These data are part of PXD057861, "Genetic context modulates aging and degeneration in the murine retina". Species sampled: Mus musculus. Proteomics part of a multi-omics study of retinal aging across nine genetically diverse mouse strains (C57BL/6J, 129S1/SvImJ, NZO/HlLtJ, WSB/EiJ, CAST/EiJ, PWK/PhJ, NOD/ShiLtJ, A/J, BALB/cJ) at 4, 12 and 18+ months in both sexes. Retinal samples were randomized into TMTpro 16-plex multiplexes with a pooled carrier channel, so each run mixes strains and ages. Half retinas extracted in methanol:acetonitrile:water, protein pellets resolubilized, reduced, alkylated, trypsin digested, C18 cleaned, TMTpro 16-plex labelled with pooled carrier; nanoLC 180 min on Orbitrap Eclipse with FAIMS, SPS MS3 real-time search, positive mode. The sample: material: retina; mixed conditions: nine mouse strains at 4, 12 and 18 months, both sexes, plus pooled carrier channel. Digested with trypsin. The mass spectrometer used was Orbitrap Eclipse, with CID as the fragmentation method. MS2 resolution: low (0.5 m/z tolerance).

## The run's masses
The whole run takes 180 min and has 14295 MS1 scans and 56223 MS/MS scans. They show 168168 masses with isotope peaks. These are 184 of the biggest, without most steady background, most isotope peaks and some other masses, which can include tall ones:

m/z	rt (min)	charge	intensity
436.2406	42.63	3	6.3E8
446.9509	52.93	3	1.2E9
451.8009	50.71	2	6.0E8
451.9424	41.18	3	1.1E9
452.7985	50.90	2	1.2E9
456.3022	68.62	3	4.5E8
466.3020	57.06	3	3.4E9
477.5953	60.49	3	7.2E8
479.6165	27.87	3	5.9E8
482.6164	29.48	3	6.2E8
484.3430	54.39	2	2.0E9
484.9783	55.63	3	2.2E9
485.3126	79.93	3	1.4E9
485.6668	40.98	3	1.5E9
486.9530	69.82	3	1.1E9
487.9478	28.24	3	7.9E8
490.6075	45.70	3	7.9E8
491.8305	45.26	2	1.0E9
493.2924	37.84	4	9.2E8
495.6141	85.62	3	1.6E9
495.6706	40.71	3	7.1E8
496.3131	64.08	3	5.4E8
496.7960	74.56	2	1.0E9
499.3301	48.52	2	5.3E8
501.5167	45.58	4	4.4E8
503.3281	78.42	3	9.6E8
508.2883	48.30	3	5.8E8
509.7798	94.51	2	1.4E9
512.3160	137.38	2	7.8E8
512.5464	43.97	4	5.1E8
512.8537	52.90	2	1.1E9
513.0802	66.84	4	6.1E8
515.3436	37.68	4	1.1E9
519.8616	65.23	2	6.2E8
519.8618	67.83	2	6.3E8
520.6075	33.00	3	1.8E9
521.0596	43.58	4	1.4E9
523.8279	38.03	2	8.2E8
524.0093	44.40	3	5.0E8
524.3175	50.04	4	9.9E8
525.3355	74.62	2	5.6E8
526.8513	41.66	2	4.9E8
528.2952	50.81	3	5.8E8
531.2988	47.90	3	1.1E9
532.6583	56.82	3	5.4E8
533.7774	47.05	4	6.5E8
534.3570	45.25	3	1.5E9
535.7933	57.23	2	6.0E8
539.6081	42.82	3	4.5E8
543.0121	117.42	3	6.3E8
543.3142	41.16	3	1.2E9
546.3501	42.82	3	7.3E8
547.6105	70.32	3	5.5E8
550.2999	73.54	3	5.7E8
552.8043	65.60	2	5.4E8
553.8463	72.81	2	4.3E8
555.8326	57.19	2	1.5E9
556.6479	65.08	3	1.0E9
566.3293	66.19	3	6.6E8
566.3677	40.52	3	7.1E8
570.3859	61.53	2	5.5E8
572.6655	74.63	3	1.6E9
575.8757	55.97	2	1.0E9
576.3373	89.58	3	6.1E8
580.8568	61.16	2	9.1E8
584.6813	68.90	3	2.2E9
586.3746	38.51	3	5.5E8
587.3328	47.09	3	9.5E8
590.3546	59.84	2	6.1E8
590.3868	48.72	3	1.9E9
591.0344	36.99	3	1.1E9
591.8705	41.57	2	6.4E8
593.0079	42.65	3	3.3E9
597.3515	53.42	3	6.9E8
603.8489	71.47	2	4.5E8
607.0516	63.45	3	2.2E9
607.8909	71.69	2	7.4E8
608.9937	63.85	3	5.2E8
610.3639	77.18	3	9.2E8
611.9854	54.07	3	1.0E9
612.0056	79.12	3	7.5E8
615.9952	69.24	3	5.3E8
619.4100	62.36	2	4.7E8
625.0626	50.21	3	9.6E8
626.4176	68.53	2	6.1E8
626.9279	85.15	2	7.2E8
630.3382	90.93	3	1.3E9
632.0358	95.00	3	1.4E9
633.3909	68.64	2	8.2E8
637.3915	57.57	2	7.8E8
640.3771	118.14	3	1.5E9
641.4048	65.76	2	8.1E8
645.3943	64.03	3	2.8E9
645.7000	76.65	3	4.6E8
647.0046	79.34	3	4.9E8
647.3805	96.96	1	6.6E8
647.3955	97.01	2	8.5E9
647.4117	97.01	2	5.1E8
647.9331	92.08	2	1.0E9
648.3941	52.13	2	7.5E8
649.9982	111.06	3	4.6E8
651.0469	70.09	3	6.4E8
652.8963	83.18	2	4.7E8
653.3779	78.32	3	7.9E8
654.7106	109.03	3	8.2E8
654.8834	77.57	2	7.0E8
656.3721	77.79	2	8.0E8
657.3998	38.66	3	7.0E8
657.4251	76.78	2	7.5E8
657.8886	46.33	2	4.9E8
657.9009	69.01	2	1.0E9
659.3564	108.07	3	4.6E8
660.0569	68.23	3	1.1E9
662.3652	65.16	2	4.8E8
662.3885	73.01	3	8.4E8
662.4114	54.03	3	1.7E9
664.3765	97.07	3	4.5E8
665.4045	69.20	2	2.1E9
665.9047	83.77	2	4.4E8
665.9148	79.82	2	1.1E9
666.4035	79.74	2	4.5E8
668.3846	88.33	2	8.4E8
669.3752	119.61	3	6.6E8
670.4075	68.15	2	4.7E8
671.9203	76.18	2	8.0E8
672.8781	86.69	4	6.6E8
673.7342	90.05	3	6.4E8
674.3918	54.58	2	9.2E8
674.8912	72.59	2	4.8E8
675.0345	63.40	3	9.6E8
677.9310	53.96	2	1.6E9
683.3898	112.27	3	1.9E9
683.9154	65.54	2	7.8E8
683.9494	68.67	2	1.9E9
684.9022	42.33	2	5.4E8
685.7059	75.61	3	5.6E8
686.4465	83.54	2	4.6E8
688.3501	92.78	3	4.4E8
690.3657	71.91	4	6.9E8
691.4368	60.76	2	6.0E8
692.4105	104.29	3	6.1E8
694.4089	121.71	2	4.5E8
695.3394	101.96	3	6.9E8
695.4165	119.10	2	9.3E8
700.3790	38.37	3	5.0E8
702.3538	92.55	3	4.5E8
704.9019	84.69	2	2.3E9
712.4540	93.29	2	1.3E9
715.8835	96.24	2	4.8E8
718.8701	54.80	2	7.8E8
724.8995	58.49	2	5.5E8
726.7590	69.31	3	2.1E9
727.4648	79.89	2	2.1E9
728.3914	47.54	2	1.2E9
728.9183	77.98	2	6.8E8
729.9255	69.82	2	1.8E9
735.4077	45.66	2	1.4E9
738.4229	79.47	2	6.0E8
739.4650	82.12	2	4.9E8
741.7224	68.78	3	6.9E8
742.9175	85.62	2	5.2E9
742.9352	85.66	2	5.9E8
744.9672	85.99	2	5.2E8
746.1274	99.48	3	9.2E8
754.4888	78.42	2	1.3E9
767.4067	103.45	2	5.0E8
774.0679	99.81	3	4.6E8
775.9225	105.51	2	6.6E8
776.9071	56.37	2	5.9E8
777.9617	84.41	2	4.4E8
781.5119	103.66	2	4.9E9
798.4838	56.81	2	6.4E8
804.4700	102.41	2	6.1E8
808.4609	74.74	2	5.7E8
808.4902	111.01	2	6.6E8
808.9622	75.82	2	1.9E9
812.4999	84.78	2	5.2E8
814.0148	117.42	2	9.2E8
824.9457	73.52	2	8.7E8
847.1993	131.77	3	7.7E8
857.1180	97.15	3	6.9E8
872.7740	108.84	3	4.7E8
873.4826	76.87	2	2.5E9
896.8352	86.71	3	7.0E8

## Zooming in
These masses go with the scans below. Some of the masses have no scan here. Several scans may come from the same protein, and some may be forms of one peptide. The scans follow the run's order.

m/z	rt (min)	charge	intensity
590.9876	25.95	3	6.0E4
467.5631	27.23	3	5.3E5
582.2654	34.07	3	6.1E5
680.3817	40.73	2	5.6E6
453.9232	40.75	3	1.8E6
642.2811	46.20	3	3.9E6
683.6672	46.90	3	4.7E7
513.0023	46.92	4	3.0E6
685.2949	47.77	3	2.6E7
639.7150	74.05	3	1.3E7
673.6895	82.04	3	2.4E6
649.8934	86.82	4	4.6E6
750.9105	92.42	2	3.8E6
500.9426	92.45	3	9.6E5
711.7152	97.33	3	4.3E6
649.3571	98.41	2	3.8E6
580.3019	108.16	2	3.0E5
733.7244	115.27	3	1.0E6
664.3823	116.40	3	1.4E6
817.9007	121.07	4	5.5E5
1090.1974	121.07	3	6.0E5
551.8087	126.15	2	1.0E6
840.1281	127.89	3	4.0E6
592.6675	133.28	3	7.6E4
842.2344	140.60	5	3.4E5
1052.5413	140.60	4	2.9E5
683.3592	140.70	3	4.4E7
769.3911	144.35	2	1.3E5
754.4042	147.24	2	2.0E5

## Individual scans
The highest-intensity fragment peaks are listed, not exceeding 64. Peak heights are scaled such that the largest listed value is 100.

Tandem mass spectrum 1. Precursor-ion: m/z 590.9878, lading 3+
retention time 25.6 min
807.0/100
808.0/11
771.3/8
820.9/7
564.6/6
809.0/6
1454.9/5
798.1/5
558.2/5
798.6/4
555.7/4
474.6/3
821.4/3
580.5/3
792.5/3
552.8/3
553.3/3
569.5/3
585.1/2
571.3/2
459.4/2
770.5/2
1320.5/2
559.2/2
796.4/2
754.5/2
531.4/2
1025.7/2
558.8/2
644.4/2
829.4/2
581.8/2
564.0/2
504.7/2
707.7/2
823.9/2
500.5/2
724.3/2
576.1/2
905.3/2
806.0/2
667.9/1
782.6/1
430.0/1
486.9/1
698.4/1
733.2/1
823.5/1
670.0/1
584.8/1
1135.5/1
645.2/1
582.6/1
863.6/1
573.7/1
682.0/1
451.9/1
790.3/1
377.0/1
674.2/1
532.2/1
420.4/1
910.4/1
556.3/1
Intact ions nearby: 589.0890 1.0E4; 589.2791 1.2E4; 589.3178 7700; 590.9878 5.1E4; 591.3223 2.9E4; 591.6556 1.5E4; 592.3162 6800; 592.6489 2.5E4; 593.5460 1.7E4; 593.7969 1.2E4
Rank 1: (+304.21)-TREQENEEK(+304.21) [strong]
Matched peaks: 580.5 y2+, 585.1 precursor-H2O+++, 1320.5 b8+

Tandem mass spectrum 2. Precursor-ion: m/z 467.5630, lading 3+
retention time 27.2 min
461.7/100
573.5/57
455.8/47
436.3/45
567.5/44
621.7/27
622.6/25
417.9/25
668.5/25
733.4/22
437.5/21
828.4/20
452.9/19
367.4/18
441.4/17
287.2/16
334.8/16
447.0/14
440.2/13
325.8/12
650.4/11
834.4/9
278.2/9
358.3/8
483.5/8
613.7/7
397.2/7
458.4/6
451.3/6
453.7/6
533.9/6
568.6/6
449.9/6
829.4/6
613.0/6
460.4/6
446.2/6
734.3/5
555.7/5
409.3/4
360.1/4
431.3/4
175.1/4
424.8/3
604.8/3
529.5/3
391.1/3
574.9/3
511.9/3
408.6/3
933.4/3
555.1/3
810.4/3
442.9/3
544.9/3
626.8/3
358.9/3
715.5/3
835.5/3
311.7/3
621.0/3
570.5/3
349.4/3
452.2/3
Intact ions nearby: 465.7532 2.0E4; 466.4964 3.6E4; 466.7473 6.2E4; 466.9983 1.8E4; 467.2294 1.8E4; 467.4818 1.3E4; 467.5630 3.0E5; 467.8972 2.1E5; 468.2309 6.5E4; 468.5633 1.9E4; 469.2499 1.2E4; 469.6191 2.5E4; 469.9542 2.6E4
Rank 1: (+304.21)-YVTC(+57.02)HTC(+57.02)R [very strong]
Matched peaks: 175.1 y1+, 278.2 y4-H2O++, 287.2 y4++, 358.3 y5-H2O++, 367.4 y5++, 417.9 y6++, 436.3 y3+, 440.2 a1+, 461.7 precursor-H2O+++, 483.5 b5++, 533.9 b6++, 567.5 b2+, 568.6 b2+ isotope, 573.5 y4+, 650.4 b3-H2O+, 668.5 b3+, 733.4 y5+, 734.3 y5+ isotope, 828.4 b4+, 829.4 b4+ isotope, 834.4 y6+, 835.5 y6+ isotope, 933.4 y7+

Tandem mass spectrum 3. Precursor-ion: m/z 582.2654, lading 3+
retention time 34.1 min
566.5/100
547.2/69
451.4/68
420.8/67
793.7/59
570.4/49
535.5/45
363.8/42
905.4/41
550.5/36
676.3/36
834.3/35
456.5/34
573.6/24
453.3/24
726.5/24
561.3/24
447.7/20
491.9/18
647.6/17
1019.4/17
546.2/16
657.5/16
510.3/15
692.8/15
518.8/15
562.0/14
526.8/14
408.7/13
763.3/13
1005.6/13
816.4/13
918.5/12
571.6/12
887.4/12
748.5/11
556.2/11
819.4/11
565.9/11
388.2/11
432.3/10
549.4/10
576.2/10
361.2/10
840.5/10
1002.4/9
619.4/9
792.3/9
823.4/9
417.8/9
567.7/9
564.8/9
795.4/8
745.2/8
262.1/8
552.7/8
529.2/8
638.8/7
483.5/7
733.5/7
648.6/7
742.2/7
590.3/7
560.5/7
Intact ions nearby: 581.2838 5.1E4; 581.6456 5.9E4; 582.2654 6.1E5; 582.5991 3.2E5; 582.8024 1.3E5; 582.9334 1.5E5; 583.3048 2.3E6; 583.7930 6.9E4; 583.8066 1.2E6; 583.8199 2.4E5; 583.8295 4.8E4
Rank 1: TC(+57.02)VADESAANC(+57.02)DK(+304.21) [very strong]
Matched peaks: 262.1 b2+, 361.2 b3+, 363.8 y3++, 408.7 b8-H2O++, 417.8 b8++, 420.8 y4++, 432.3 b4+, 451.4 y1+, 453.3 b9++, 456.5 y5++, 491.9 y6++, 510.3 b10++, 529.2 b5-H2O+, 535.5 y7++, 547.2 b5+, 566.5 y2+, 567.7 y2+ isotope, 590.3 b11++, 638.8 b12-H2O++, 657.5 y9++, 676.3 b6+, 692.8 y10++, 726.5 y3+, 733.5 y11-H2O++, 745.2 b7-H2O+, 763.3 b7+, 816.4 b8-H2O+, 823.4 y4-NH3+, 834.3 b8+, 840.5 y4+, 887.4 b9-H2O+, 905.4 b9+, 1019.4 b10+

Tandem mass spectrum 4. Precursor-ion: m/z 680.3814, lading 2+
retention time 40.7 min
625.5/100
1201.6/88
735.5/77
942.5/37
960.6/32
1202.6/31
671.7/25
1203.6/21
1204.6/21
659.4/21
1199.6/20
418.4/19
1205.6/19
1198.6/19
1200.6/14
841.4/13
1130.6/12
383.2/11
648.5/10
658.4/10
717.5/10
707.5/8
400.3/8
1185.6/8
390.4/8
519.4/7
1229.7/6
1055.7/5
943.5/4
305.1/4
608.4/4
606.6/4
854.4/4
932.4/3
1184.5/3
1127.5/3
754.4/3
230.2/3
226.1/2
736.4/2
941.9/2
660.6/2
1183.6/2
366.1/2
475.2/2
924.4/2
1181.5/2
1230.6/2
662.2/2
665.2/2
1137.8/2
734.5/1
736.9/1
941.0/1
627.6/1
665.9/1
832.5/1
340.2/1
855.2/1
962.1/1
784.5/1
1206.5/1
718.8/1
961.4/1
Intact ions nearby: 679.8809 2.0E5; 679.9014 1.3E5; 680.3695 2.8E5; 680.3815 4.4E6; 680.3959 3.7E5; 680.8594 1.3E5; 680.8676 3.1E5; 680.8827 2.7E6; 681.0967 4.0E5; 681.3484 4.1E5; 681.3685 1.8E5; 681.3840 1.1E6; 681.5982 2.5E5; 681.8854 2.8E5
Rank 1: (+304.21)-LTSEPQPQR [very strong]
Matched peaks: 383.2 y3-NH3+, 390.4 a1+, 400.3 y3+, 418.4 b1+, 519.4 b2+, 606.6 b3+, 608.4 y5-NH3+, 625.5 y5+, 671.7 precursor-H2O++, 707.5 a4+, 717.5 b4-H2O+, 735.5 b4+, 754.4 y6+, 832.5 b5+, 841.4 y7+, 942.5 y8+, 960.6 b6+, 1185.6 b8+

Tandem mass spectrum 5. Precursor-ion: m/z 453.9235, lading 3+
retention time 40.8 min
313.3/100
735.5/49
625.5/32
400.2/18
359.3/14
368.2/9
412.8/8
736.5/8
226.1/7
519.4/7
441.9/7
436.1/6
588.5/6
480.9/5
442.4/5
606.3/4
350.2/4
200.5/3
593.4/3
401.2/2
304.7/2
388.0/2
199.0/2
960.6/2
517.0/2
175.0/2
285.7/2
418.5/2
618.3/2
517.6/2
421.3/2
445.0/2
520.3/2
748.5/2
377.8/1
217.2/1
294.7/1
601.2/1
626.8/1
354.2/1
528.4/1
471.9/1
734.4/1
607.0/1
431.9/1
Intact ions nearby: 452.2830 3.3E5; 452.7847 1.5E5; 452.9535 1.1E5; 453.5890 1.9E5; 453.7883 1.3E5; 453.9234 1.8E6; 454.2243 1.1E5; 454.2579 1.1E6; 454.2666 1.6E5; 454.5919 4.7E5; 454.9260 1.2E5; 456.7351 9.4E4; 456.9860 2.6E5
The same neutral mass as scan 4, at another charge and at about the same time. The peaks in common include scan 4's b2+, b3+, b4+, b6+, y3+ and y5+.
Rank 1: (+304.21)-LTSEPQPQR [very strong]
Matched peaks: 313.3 y5++, 359.3 b4-H2O++, 368.2 b4++, 400.2 y3+, 401.2 y3+ isotope, 480.9 b6++, 519.4 b2+, 520.3 b2+ isotope, 588.5 b3-H2O+, 593.4 b8++, 606.3 b3+, 625.5 y5+, 735.5 b4+, 736.5 b4+ isotope, 960.6 b6+

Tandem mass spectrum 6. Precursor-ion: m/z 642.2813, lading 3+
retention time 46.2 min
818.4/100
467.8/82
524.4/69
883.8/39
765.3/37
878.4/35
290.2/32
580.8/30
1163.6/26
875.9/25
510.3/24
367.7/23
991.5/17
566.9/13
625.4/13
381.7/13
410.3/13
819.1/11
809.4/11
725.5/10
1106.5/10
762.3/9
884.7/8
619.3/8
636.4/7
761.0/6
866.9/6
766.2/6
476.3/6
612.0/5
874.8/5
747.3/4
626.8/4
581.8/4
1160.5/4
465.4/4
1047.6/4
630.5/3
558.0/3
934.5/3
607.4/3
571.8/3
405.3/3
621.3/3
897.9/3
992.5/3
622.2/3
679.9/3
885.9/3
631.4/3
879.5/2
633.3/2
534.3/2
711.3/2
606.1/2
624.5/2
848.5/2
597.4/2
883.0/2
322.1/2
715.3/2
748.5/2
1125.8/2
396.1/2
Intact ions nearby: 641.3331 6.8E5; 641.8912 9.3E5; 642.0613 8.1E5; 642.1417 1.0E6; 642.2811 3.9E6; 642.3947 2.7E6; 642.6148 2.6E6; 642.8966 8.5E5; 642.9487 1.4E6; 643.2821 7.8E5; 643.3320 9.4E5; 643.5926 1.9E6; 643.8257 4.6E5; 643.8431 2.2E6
Rank 1: (+304.21)-C(+57.02)C(+57.02)HGDLLEC(+57.02)ADDR [very strong]
Matched peaks: 290.2 y2+, 381.7 b3++, 405.3 y3+, 410.3 b4++, 465.4 b1+, 467.8 b5++, 476.3 y4+, 524.4 b6++, 580.8 b7++, 597.4 a2+, 607.4 b2-H2O+, 619.3 y5-NH3+, 625.4 b2+, 725.5 b9++, 747.3 y6-H2O+, 748.5 y6-H2O+ isotope, 761.0 b10++, 762.3 b3+, 765.3 y6+, 766.2 y6+ isotope, 809.4 b11-H2O++, 818.4 b11++, 875.9 b12++, 878.4 y7+, 879.5 y7+ isotope, 934.5 b5+, 991.5 y8+, 992.5 y8+ isotope, 1047.6 b6+, 1106.5 y9+, 1160.5 b7+, 1163.6 y10+

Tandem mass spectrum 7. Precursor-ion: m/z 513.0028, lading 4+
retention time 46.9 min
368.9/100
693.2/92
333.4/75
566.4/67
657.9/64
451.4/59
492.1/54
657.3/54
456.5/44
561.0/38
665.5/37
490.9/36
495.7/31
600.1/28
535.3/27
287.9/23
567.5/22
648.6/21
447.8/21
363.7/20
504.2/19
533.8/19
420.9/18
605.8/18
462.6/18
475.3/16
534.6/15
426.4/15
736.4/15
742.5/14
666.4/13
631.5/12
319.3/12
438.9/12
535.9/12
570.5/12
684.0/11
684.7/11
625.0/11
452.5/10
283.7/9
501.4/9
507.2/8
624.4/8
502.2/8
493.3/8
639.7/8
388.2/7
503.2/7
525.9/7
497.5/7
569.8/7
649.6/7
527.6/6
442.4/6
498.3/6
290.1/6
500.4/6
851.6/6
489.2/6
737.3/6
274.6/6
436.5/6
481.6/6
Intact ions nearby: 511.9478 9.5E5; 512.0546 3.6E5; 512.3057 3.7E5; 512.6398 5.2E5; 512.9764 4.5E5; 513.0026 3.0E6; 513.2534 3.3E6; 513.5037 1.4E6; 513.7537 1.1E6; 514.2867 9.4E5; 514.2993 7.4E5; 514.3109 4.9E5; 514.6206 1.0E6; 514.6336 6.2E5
Relative to scan 3, the neutral mass is about 304.21 Da heavier. The peaks in common include scan 3's y2+, y3++, y4++, y5++, y6++, y7++, y9++ and y10++. Shifted by that mass, divided by the ion's charge: scan 3's b3+ to 665.5, b4+ to 736.4, b5+ to 851.6, b8++ to 569.8.
Rank 1: (+304.21)-TC(+57.02)VADESAANC(+57.02)DK(+304.21) [very strong]
Matched peaks: 363.7 y3++, 420.9 y4++, 451.4 y1+, 452.5 y1+ isotope, 456.5 y5++, 490.9 b6++, 492.1 y6++, 535.3 y7++, 561.0 b8-H2O++, 566.4 y2+, 567.5 y2+ isotope, 569.8 b8++, 600.1 y8++, 657.3 y9++, 665.5 b3+, 666.4 b3+ isotope, 693.2 y10++, 736.4 b4+, 737.3 b4+ isotope, 742.5 y11++ or b11++, 851.6 b5+

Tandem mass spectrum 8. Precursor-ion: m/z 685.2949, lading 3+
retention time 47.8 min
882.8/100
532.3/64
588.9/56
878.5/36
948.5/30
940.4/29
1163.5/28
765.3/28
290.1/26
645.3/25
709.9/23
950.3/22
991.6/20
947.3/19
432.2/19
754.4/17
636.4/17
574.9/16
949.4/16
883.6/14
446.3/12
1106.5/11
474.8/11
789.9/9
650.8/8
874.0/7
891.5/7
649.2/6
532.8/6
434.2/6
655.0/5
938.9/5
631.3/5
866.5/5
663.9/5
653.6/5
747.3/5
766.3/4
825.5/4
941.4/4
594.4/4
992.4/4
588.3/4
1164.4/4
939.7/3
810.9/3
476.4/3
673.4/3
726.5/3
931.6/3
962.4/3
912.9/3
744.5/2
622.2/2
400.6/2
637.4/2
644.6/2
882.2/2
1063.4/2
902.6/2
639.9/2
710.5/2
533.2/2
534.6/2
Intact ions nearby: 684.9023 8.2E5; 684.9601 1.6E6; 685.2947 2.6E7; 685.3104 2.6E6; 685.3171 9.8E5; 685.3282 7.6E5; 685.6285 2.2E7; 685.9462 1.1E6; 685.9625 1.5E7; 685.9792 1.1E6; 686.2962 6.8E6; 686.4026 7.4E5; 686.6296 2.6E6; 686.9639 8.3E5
Compared with scan 6, this peptide measures about 129.04 Da heavier. Recurring here: that scan's y2+, y4+, y6+, y7+, y8+, y9+ and y10+. Shifted by that mass, divided by the ion's charge: that scan's b1+ to 594.4 (b2+ here), b2+ to 754.4 (b3+ here), b3+ to 891.5 (b4+ here), b3++ to 446.3 (b4++ here), b4++ to 474.8 (b5++ here).
Rank 1: (+304.21)-EC(+57.02)C(+57.02)HGDLLEC(+57.02)ADDR [very strong]
Matched peaks: 290.1 y2+, 446.3 b4++, 474.8 b5++, 476.4 y4+, 532.3 b6++, 588.9 b7++, 594.4 b2+, 636.4 y5+, 637.4 y5+ isotope, 645.3 b8++, 650.8 y11++, 709.9 b9++, 726.5 a3+, 747.3 y6-H2O+, 754.4 b3+, 765.3 y6+, 766.3 y6+ isotope, 789.9 b10++, 810.9 y13++, 825.5 b11++, 878.5 y7+, 882.8 b12++, 891.5 b4+, 940.4 b13++, 948.5 b5+, 949.4 b5+ isotope, 991.6 y8+, 992.4 y8+ isotope, 1063.4 b6+, 1106.5 y9+, 1163.5 y10+, 1164.4 y10+ isotope

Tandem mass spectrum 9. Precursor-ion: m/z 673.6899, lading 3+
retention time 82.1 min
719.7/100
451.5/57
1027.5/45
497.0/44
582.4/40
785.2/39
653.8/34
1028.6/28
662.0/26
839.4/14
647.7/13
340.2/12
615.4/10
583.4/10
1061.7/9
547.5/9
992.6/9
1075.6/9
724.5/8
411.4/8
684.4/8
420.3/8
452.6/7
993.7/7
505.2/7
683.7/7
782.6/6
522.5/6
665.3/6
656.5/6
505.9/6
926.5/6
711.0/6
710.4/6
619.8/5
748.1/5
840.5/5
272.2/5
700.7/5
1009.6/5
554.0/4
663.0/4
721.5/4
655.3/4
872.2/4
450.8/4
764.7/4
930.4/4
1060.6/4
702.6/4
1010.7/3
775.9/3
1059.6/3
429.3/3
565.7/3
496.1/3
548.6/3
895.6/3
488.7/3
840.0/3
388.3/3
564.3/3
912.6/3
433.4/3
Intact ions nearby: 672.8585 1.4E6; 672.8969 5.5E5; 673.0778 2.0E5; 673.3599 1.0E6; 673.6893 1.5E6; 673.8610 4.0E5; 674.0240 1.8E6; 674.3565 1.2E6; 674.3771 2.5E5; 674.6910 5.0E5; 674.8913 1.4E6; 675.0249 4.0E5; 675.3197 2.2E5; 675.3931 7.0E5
Rank 1: (+304.21)-C(+57.02)GPGYSTPLEAMK(+304.21) [very strong]
Matched peaks: 451.5 y1+, 452.6 y1+ isotope, 497.0 y6++, 547.5 y7++, 582.4 y2+, 583.4 y2+ isotope, 719.7 b11++, 782.6 y4+, 785.2 b12++, 839.4 b5+, 895.6 y5+, 926.5 b6+, 992.6 y6+, 993.7 y6+ isotope, 1027.5 b7+, 1028.6 b7+ isotope, 1075.6 y7-H2O+

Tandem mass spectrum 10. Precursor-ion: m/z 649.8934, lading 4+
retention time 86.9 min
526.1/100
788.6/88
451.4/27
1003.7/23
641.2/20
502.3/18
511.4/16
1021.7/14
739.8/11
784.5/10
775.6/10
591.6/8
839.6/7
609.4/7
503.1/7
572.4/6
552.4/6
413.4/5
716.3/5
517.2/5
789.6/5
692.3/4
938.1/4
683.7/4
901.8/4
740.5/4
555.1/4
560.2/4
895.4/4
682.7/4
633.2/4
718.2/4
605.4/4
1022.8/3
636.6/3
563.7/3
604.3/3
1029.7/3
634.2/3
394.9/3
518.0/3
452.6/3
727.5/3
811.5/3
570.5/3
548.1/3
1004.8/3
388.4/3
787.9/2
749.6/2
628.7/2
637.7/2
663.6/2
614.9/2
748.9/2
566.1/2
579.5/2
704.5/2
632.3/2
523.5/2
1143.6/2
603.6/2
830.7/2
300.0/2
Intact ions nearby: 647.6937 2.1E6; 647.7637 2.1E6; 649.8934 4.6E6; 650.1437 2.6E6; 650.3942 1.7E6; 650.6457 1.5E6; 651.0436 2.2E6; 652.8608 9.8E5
Rank 1: (+304.21)-LIEQLQNK(+304.21)PSDLGTK(+304.21) [very strong]
Matched peaks: 451.4 y1+, 502.3 y7-H2O++, 511.4 y7++, 552.4 y2+, 609.4 y3+, 704.5 y4-H2O+, 775.6 y9-H2O++, 784.5 y9++, 788.6 b4+ or b8++, 901.8 b5+, 938.1 b11++, 1003.7 y7-H2O+, 1004.8 y7-H2O+ isotope, 1021.7 y7+, 1022.8 y7+ isotope, 1029.7 b6+, 1143.6 b7+

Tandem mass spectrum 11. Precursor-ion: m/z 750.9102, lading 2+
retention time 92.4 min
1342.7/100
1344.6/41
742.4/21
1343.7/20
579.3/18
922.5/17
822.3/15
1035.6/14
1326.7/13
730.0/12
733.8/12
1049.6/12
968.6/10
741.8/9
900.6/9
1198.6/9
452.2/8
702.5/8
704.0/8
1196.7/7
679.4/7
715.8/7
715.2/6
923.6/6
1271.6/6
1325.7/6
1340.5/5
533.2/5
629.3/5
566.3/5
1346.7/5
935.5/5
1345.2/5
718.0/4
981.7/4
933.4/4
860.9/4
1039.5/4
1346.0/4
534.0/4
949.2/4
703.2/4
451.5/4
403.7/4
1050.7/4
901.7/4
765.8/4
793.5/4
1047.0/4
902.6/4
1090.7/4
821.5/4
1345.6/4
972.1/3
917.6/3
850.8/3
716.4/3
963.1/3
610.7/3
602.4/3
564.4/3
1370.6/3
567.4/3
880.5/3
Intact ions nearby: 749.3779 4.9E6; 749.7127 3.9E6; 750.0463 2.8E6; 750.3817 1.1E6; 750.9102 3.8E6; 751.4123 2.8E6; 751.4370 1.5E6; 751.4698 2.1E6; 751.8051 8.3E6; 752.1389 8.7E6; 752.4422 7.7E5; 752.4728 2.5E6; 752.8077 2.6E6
Rank 1: (+304.21)-FNLNELYQR [very strong]
Matched peaks: 452.2 b1+, 566.3 b2+, 579.3 y4+, 679.4 b3+, 741.8 precursor-H2O++, 793.5 b4+, 822.3 y6+, 922.5 b5+, 923.6 b5+ isotope, 935.5 y7+, 1035.6 b6+, 1049.6 y8+, 1050.7 y8+ isotope, 1198.6 b7+, 1326.7 b8+

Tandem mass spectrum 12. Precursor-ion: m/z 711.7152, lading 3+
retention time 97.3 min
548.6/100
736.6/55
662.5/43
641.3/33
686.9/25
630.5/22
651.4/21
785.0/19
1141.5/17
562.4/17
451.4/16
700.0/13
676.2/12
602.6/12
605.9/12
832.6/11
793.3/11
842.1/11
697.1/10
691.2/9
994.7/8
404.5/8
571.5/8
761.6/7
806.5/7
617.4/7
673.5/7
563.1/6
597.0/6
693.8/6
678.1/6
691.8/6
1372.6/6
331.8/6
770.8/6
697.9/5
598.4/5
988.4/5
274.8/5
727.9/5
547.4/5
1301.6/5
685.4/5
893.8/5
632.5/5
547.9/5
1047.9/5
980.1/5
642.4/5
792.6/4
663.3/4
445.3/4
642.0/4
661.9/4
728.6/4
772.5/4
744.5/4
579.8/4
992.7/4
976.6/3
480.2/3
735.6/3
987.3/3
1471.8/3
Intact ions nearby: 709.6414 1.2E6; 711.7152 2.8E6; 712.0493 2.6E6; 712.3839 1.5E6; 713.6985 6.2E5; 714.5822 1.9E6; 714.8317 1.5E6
Rank 1: (+304.21)-VTWDSTFC(+57.02)AVNPK(+304.21) [very strong]
Matched peaks: 274.8 y2++, 331.8 y3++, 404.5 b1+, 451.4 y1+, 548.6 y2+, 571.5 b7++, 651.4 b8++, 662.5 y3+, 663.3 y3+ isotope, 673.5 b3-H2O+, 686.9 b9++, 736.6 b10++, 744.5 y4-NH3+, 761.6 y4+, 793.3 b11++, 806.5 b4+, 832.6 y5+, 842.1 b12++, 976.6 b6-H2O+, 992.7 y6+, 994.7 b6+, 1141.5 b7+, 1301.6 b8+, 1372.6 b9+, 1471.8 b10+

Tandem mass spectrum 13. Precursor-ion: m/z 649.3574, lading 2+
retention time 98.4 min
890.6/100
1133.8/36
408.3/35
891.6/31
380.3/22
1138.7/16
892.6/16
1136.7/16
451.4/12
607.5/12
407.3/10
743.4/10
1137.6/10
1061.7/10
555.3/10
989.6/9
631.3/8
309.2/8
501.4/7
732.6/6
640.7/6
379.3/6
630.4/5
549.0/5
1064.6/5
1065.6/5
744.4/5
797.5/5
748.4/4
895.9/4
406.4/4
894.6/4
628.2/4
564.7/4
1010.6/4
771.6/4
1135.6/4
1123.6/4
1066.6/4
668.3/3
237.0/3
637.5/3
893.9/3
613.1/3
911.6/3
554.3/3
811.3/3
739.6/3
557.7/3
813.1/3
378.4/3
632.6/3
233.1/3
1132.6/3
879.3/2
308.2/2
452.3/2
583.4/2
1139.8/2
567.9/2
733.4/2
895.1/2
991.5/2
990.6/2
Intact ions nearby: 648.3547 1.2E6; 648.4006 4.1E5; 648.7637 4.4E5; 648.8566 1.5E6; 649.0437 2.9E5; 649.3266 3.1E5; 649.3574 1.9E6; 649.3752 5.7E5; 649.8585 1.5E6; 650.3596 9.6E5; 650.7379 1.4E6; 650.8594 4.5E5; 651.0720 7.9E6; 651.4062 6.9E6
Rank 1: (+304.21)-FSEENVIR [strong]
Matched peaks: 380.3 y6++, 501.4 y4+, 630.4 y5+, 668.3 b3+, 797.5 b4+, 911.6 b5+, 1010.6 b6+, 1123.6 b7+

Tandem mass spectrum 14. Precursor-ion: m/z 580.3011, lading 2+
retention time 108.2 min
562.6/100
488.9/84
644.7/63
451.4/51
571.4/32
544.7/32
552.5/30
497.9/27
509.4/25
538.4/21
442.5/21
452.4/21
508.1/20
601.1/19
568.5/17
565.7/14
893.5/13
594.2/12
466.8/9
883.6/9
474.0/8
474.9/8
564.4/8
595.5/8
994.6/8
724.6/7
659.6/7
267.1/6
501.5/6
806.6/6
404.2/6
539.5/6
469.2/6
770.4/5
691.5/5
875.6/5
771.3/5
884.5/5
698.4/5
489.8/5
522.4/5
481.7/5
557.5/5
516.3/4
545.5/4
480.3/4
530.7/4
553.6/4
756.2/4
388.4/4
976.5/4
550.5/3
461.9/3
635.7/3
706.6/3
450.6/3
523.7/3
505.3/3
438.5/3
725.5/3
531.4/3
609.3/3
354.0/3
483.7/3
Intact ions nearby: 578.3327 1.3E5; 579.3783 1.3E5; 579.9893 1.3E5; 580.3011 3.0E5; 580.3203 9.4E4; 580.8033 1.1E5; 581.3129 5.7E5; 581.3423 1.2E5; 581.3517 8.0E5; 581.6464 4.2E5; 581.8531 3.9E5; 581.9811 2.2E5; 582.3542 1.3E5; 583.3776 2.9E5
Compared with scan 12, the neutral mass is about 973.54 Da lighter. The peaks in common include that scan's b1+, b4+ and b6+.
Rank 1: (+304.21)-VTWDSTF [strong]
Matched peaks: 267.1 y2+, 404.2 b1+, 469.2 y4+, 505.3 b2+, 571.4 precursor-H2O++, 691.5 b3+, 756.2 y6+, 806.6 b4+, 875.6 b5-H2O+, 893.5 b5+, 976.5 b6-H2O+, 994.6 b6+

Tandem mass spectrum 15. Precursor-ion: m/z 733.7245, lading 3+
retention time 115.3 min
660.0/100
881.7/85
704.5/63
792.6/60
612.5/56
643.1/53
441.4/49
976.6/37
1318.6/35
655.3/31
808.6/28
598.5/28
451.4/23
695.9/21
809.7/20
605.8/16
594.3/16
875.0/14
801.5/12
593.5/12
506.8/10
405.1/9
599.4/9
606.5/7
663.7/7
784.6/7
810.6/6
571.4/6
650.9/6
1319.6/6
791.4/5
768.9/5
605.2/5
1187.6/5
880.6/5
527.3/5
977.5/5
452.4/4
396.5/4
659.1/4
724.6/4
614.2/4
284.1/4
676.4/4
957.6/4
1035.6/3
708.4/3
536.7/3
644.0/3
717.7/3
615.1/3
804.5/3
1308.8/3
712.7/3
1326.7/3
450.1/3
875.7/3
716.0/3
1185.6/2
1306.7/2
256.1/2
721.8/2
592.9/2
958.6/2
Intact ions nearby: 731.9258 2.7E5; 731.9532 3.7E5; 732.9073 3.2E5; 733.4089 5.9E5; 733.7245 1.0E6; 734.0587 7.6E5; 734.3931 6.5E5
Rank 1: (+304.21)-NMLEPSPNMPWFK(+304.21) [very strong]
Matched peaks: 441.4 y4++, 451.4 y1+, 452.4 y1+ isotope, 506.8 y5++, 594.3 b8++, 598.5 y2+, 599.4 y2+ isotope, 612.5 y7++, 650.9 b9-H2O++, 660.0 b9++, 704.5 y9++, 708.4 b10++, 768.9 y10++, 784.6 y3+, 792.6 b4+, 801.5 b11++, 875.0 b12++, 881.7 y4+, 976.6 b6+, 977.5 b6+ isotope, 1187.6 b8+, 1318.6 b9+, 1319.6 b9+ isotope

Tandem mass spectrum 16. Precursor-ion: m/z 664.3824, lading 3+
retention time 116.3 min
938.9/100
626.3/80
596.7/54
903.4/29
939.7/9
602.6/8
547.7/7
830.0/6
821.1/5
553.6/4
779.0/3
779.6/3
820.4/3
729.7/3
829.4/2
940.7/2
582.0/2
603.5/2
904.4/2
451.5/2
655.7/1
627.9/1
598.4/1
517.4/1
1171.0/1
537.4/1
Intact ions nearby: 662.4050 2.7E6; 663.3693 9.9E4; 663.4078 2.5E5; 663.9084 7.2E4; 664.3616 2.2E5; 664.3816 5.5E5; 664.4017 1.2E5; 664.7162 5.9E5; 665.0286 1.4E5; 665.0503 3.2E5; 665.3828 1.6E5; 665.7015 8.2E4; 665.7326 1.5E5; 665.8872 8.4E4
Rank 1: (+304.21)-VETGILRPGMVVTFAP [strong]
Matched peaks: 729.7 b11++, 779.0 b12++, 820.4 b13-H2O++, 829.4 b13++, 903.4 b14++, 938.9 b15++

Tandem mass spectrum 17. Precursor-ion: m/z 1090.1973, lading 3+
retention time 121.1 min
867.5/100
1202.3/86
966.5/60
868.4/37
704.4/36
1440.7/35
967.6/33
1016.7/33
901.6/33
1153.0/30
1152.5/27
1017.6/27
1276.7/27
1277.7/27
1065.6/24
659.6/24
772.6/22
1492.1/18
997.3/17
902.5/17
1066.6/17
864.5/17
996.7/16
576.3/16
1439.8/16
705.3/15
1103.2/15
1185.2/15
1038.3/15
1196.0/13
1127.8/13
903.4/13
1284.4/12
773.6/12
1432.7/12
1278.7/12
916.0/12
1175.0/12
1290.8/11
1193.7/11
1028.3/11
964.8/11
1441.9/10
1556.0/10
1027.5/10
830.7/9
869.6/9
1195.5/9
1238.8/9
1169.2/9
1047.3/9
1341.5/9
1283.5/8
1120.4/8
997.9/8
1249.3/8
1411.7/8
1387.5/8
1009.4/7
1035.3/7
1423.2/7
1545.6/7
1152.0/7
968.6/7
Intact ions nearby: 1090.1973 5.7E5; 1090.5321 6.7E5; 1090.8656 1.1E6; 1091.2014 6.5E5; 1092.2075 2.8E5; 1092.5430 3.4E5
Rank 1: (+304.21)-QLIIEDPYYGNDSDFEVVYQQC(+57.02)LR [very strong]
Matched peaks: 576.3 y4+, 659.6 b3+, 704.4 y5+, 705.3 y5+ isotope, 772.6 b4+ or y12++, 867.5 y6+, 868.4 y6+ isotope, 901.6 b5+, 902.5 b5+ isotope, 964.8 b14++, 966.5 y7+, 967.6 y7+ isotope, 1016.7 b6+, 1017.6 b6+ isotope, 1038.3 b15++, 1065.6 y8+, 1066.6 y8+ isotope, 1152.0 b17++, 1249.3 y20++, 1276.7 b8+, 1277.7 b8+ isotope, 1283.5 b19++, 1439.8 b9+

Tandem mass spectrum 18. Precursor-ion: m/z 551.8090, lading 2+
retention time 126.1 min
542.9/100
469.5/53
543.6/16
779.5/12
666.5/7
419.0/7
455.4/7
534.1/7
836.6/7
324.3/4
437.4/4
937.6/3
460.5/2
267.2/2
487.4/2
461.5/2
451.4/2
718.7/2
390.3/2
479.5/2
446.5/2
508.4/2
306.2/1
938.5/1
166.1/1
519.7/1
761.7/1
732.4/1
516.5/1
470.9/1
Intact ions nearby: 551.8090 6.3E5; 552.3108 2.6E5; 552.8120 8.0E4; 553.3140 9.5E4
Rank 1: (+304.21)-DVFLGTF [very strong]
Matched peaks: 267.2 y2+, 324.3 y3+, 437.4 y4+, 542.9 precursor-H2O++, 666.5 b3+, 779.5 b4+, 836.6 b5+, 937.6 b6+, 938.5 b6+ isotope

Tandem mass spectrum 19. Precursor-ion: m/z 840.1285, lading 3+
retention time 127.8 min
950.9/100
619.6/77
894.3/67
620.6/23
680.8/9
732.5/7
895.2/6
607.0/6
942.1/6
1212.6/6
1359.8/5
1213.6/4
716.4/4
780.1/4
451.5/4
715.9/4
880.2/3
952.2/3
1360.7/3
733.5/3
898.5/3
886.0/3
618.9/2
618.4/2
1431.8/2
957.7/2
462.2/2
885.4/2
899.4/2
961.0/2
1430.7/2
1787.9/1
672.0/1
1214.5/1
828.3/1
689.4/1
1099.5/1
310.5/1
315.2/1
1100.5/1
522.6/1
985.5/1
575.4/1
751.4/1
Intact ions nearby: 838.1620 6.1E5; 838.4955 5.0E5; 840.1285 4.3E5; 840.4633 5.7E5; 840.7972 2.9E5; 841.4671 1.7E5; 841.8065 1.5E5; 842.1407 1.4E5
Rank 1: (+304.21)-TETDFSNLFAQDLLPAK(+304.21) [very strong]
Matched peaks: 451.5 y1+, 607.0 b8++, 618.4 b3-H2O+, 619.6 y3+, 620.6 y3+ isotope, 680.8 b9++, 715.9 b10++, 732.5 y4+, 751.4 b4+, 780.1 b11++, 894.3 b13++, 898.5 b5+, 899.4 b5+ isotope, 950.9 b14++, 985.5 b6+, 1099.5 b7+, 1212.6 b8+, 1213.6 b8+ isotope, 1359.8 b9+, 1360.7 b9+ isotope

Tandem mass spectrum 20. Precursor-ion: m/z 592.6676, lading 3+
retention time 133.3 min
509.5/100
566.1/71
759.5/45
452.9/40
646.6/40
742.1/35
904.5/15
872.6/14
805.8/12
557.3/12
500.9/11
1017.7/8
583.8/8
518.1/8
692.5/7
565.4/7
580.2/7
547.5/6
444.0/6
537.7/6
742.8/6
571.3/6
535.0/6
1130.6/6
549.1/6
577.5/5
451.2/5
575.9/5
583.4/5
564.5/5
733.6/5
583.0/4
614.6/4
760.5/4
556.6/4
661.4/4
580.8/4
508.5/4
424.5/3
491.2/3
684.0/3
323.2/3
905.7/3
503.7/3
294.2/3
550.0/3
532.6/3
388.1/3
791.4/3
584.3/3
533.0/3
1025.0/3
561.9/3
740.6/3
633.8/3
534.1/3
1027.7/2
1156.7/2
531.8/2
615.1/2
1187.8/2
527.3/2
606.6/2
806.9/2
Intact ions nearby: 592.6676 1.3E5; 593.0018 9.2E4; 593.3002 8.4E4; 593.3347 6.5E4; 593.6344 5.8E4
Rank 1: (+304.21)-ELNNEILGPVVQF [very strong]
Matched peaks: 294.2 y2+, 452.9 b5++, 509.5 b6++, 547.5 b2+, 557.3 b7-H2O++ or b7-NH3++, 566.1 b7++, 646.6 y6+, 661.4 b3+, 742.1 b11++, 759.5 y7+, 760.5 y7+ isotope, 805.8 b12++, 872.6 y8+, 904.5 b5+, 905.7 b5+ isotope, 1017.7 b6+, 1130.6 b7+, 1187.8 b8+

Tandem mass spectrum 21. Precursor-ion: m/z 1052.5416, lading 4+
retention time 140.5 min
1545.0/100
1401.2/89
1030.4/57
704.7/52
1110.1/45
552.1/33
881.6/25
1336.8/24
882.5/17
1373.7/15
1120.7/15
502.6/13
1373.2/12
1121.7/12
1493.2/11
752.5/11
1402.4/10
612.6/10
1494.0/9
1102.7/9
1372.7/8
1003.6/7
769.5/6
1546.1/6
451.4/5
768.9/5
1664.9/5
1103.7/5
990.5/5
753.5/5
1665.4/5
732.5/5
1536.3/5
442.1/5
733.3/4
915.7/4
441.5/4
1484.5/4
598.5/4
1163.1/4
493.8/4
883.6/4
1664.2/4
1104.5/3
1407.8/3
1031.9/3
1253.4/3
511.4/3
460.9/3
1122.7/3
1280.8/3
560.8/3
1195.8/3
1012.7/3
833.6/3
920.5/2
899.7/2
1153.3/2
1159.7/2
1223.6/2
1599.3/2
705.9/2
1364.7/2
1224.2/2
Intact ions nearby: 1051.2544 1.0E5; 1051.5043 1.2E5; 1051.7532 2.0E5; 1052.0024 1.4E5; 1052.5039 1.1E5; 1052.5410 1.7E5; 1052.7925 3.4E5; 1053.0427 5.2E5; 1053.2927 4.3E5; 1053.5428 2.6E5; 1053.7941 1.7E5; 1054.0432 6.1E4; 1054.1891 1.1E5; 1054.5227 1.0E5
Compared with scan 15, this peptide measures about 2007.99 Da heavier. Recurring here: that scan's y1+, y2+, y4+, y4++, y7++ and y9++.
Rank 1: (+304.21)-IGYNPATVPFVPISGWHGDNMLEPSPNMPWFK(+304.21) [strong]
Matched peaks: 441.5 y4++, 451.4 y1+, 598.5 y2+, 612.6 y7++, 704.7 y9++, 752.5 b4+, 753.5 b4+ isotope, 881.6 y4+, 882.5 y4+ isotope, 920.5 b6+, 1003.6 b7-H2O+, 1012.7 y5+, 1102.7 y16++ or b8-H2O+, 1120.7 b8+, 1121.7 b8+ isotope, 1195.8 y17++, 1223.6 y7+, 1224.2 y18++, 1364.7 b10+, 1372.7 y21++, 1407.8 y9+, 1493.2 b25++

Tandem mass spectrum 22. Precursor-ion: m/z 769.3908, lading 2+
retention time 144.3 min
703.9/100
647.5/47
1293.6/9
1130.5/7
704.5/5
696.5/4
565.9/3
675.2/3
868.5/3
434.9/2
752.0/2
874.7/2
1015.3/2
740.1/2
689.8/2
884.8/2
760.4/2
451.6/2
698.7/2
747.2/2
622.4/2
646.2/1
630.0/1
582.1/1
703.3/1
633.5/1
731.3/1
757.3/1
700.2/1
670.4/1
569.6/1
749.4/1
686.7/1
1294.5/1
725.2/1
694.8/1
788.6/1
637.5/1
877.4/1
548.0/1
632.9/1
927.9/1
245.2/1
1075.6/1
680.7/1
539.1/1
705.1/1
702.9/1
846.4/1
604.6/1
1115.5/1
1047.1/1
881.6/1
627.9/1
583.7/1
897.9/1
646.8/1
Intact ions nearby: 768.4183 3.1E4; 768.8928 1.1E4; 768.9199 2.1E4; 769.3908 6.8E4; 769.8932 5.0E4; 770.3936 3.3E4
Rank 1: (+304.21)-EDFATFDYIL [moderate]
Matched peaks: 696.5 b3+, 868.5 b5+, 1130.5 b7+, 1293.6 b8+, 1294.5 b8+ isotope

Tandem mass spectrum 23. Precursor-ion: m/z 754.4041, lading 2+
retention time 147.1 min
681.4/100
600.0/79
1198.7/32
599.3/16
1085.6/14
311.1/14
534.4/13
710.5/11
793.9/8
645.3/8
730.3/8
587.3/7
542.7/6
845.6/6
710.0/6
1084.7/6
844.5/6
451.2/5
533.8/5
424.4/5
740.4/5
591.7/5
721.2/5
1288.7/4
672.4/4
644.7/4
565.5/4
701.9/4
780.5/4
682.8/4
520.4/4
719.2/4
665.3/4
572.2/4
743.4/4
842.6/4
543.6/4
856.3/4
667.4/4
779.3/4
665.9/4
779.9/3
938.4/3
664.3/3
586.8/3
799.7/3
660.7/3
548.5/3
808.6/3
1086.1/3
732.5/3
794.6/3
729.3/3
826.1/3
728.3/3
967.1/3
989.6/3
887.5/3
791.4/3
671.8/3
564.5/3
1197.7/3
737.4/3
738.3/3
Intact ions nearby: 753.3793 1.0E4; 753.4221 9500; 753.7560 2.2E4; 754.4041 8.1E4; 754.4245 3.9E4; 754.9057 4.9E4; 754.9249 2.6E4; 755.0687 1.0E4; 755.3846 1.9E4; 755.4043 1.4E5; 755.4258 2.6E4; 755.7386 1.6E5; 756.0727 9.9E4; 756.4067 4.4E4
Compared with scan 18, this peptide measures about 405.19 Da heavier. Shifted by that mass: scan 18's y2+ to 672.4 (y5+ here), y3+ to 729.3 (y6+ here), y4+ to 842.6 (y7+ here).
Rank 1: (+304.21)-DVFLGTFLYE [moderate]
Matched peaks: 311.1 y2+, 424.4 y3+, 672.4 y5+, 729.3 y6+, 842.6 y7+, 989.6 y8+, 1084.7 b7+, 1197.7 b8+

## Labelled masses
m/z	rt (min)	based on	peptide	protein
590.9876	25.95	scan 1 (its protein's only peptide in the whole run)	(+304.21)-TREQENEEK(+304.21)	Ppp1r12a (rests on one peptide)
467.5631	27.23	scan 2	(+304.21)-YVTC(+57.02)HTC(+57.02)R	Eif2s2
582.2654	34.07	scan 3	TC(+57.02)VADESAANC(+57.02)DK(+304.21)	Alb
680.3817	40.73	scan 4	(+304.21)-LTSEPQPQR	Rab14
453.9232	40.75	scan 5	(+304.21)-LTSEPQPQR	Rab14
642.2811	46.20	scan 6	(+304.21)-C(+57.02)C(+57.02)HGDLLEC(+57.02)ADDR	Alb
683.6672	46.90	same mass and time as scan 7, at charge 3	(+304.21)-TC(+57.02)VADESAANC(+57.02)DK(+304.21)	Alb
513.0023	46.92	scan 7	(+304.21)-TC(+57.02)VADESAANC(+57.02)DK(+304.21)	Alb
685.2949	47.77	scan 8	(+304.21)-EC(+57.02)C(+57.02)HGDLLEC(+57.02)ADDR	Alb
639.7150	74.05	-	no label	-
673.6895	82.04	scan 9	(+304.21)-C(+57.02)GPGYSTPLEAMK(+304.21)	Selenbp1
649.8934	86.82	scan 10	(+304.21)-LIEQLQNK(+304.21)PSDLGTK(+304.21)	Stip1
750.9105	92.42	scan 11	(+304.21)-FNLNELYQR	Tmx2
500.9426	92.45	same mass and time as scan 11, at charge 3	(+304.21)-FNLNELYQR	Tmx2
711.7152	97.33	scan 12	(+304.21)-VTWDSTFC(+57.02)AVNPK(+304.21)	Coro1b
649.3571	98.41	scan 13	(+304.21)-FSEENVIR	Tmx2
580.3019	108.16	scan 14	(+304.21)-VTWDSTF	Coro1b
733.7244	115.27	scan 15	(+304.21)-NMLEPSPNMPWFK(+304.21)	Eef1a2
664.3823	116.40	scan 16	(+304.21)-VETGILRPGMVVTFAP	Eef1a2
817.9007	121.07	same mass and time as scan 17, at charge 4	(+304.21)-QLIIEDPYYGNDSDFEVVYQQC(+57.02)LR	Acp1
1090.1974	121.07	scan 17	(+304.21)-QLIIEDPYYGNDSDFEVVYQQC(+57.02)LR	Acp1
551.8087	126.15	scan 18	(+304.21)-DVFLGTF	Alb
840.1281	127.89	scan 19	(+304.21)-TETDFSNLFAQDLLPAK(+304.21)	Gad1
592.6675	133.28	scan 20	(+304.21)-ELNNEILGPVVQF	Nlgn2
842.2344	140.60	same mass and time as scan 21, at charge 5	(+304.21)-IGYNPATVPFVPISGWHGDNMLEPSPNMPWFK(+304.21)	Eef1a2
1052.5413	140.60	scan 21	(+304.21)-IGYNPATVPFVPISGWHGDNMLEPSPNMPWFK(+304.21)	Eef1a2
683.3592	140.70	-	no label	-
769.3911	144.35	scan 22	(+304.21)-EDFATFDYIL (uncertain)	Acp1, if the peptide is right
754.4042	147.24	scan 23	(+304.21)-DVFLGTFLYE (uncertain)	Alb, if the peptide is right

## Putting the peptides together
- Scans 3, 6, 7, 8 and 18: 4 peptides of Albumin (Alb, P07724). These scans cover residues 76-88, 268-281 and 348-354 of its 608 residues. Scan 23 may belong here too.
- Scans 11 and 13: 2 peptides of Thioredoxin-related transmembrane protein 2 (Tmx2, Q9D710). These scans cover residues 246-253 and 255-263 of its 295 residues.
- Scans 12 and 14: 2 peptides of Coronin-1B (Coro1b, Q9WUM3). These scans cover residues 34-46 of its 484 residues.
- Scans 15, 16 and 21: 3 peptides of Elongation factor 1-alpha 2 (Eef1a2, P62631). These scans cover residues 181-212 and 267-282 of its 463 residues.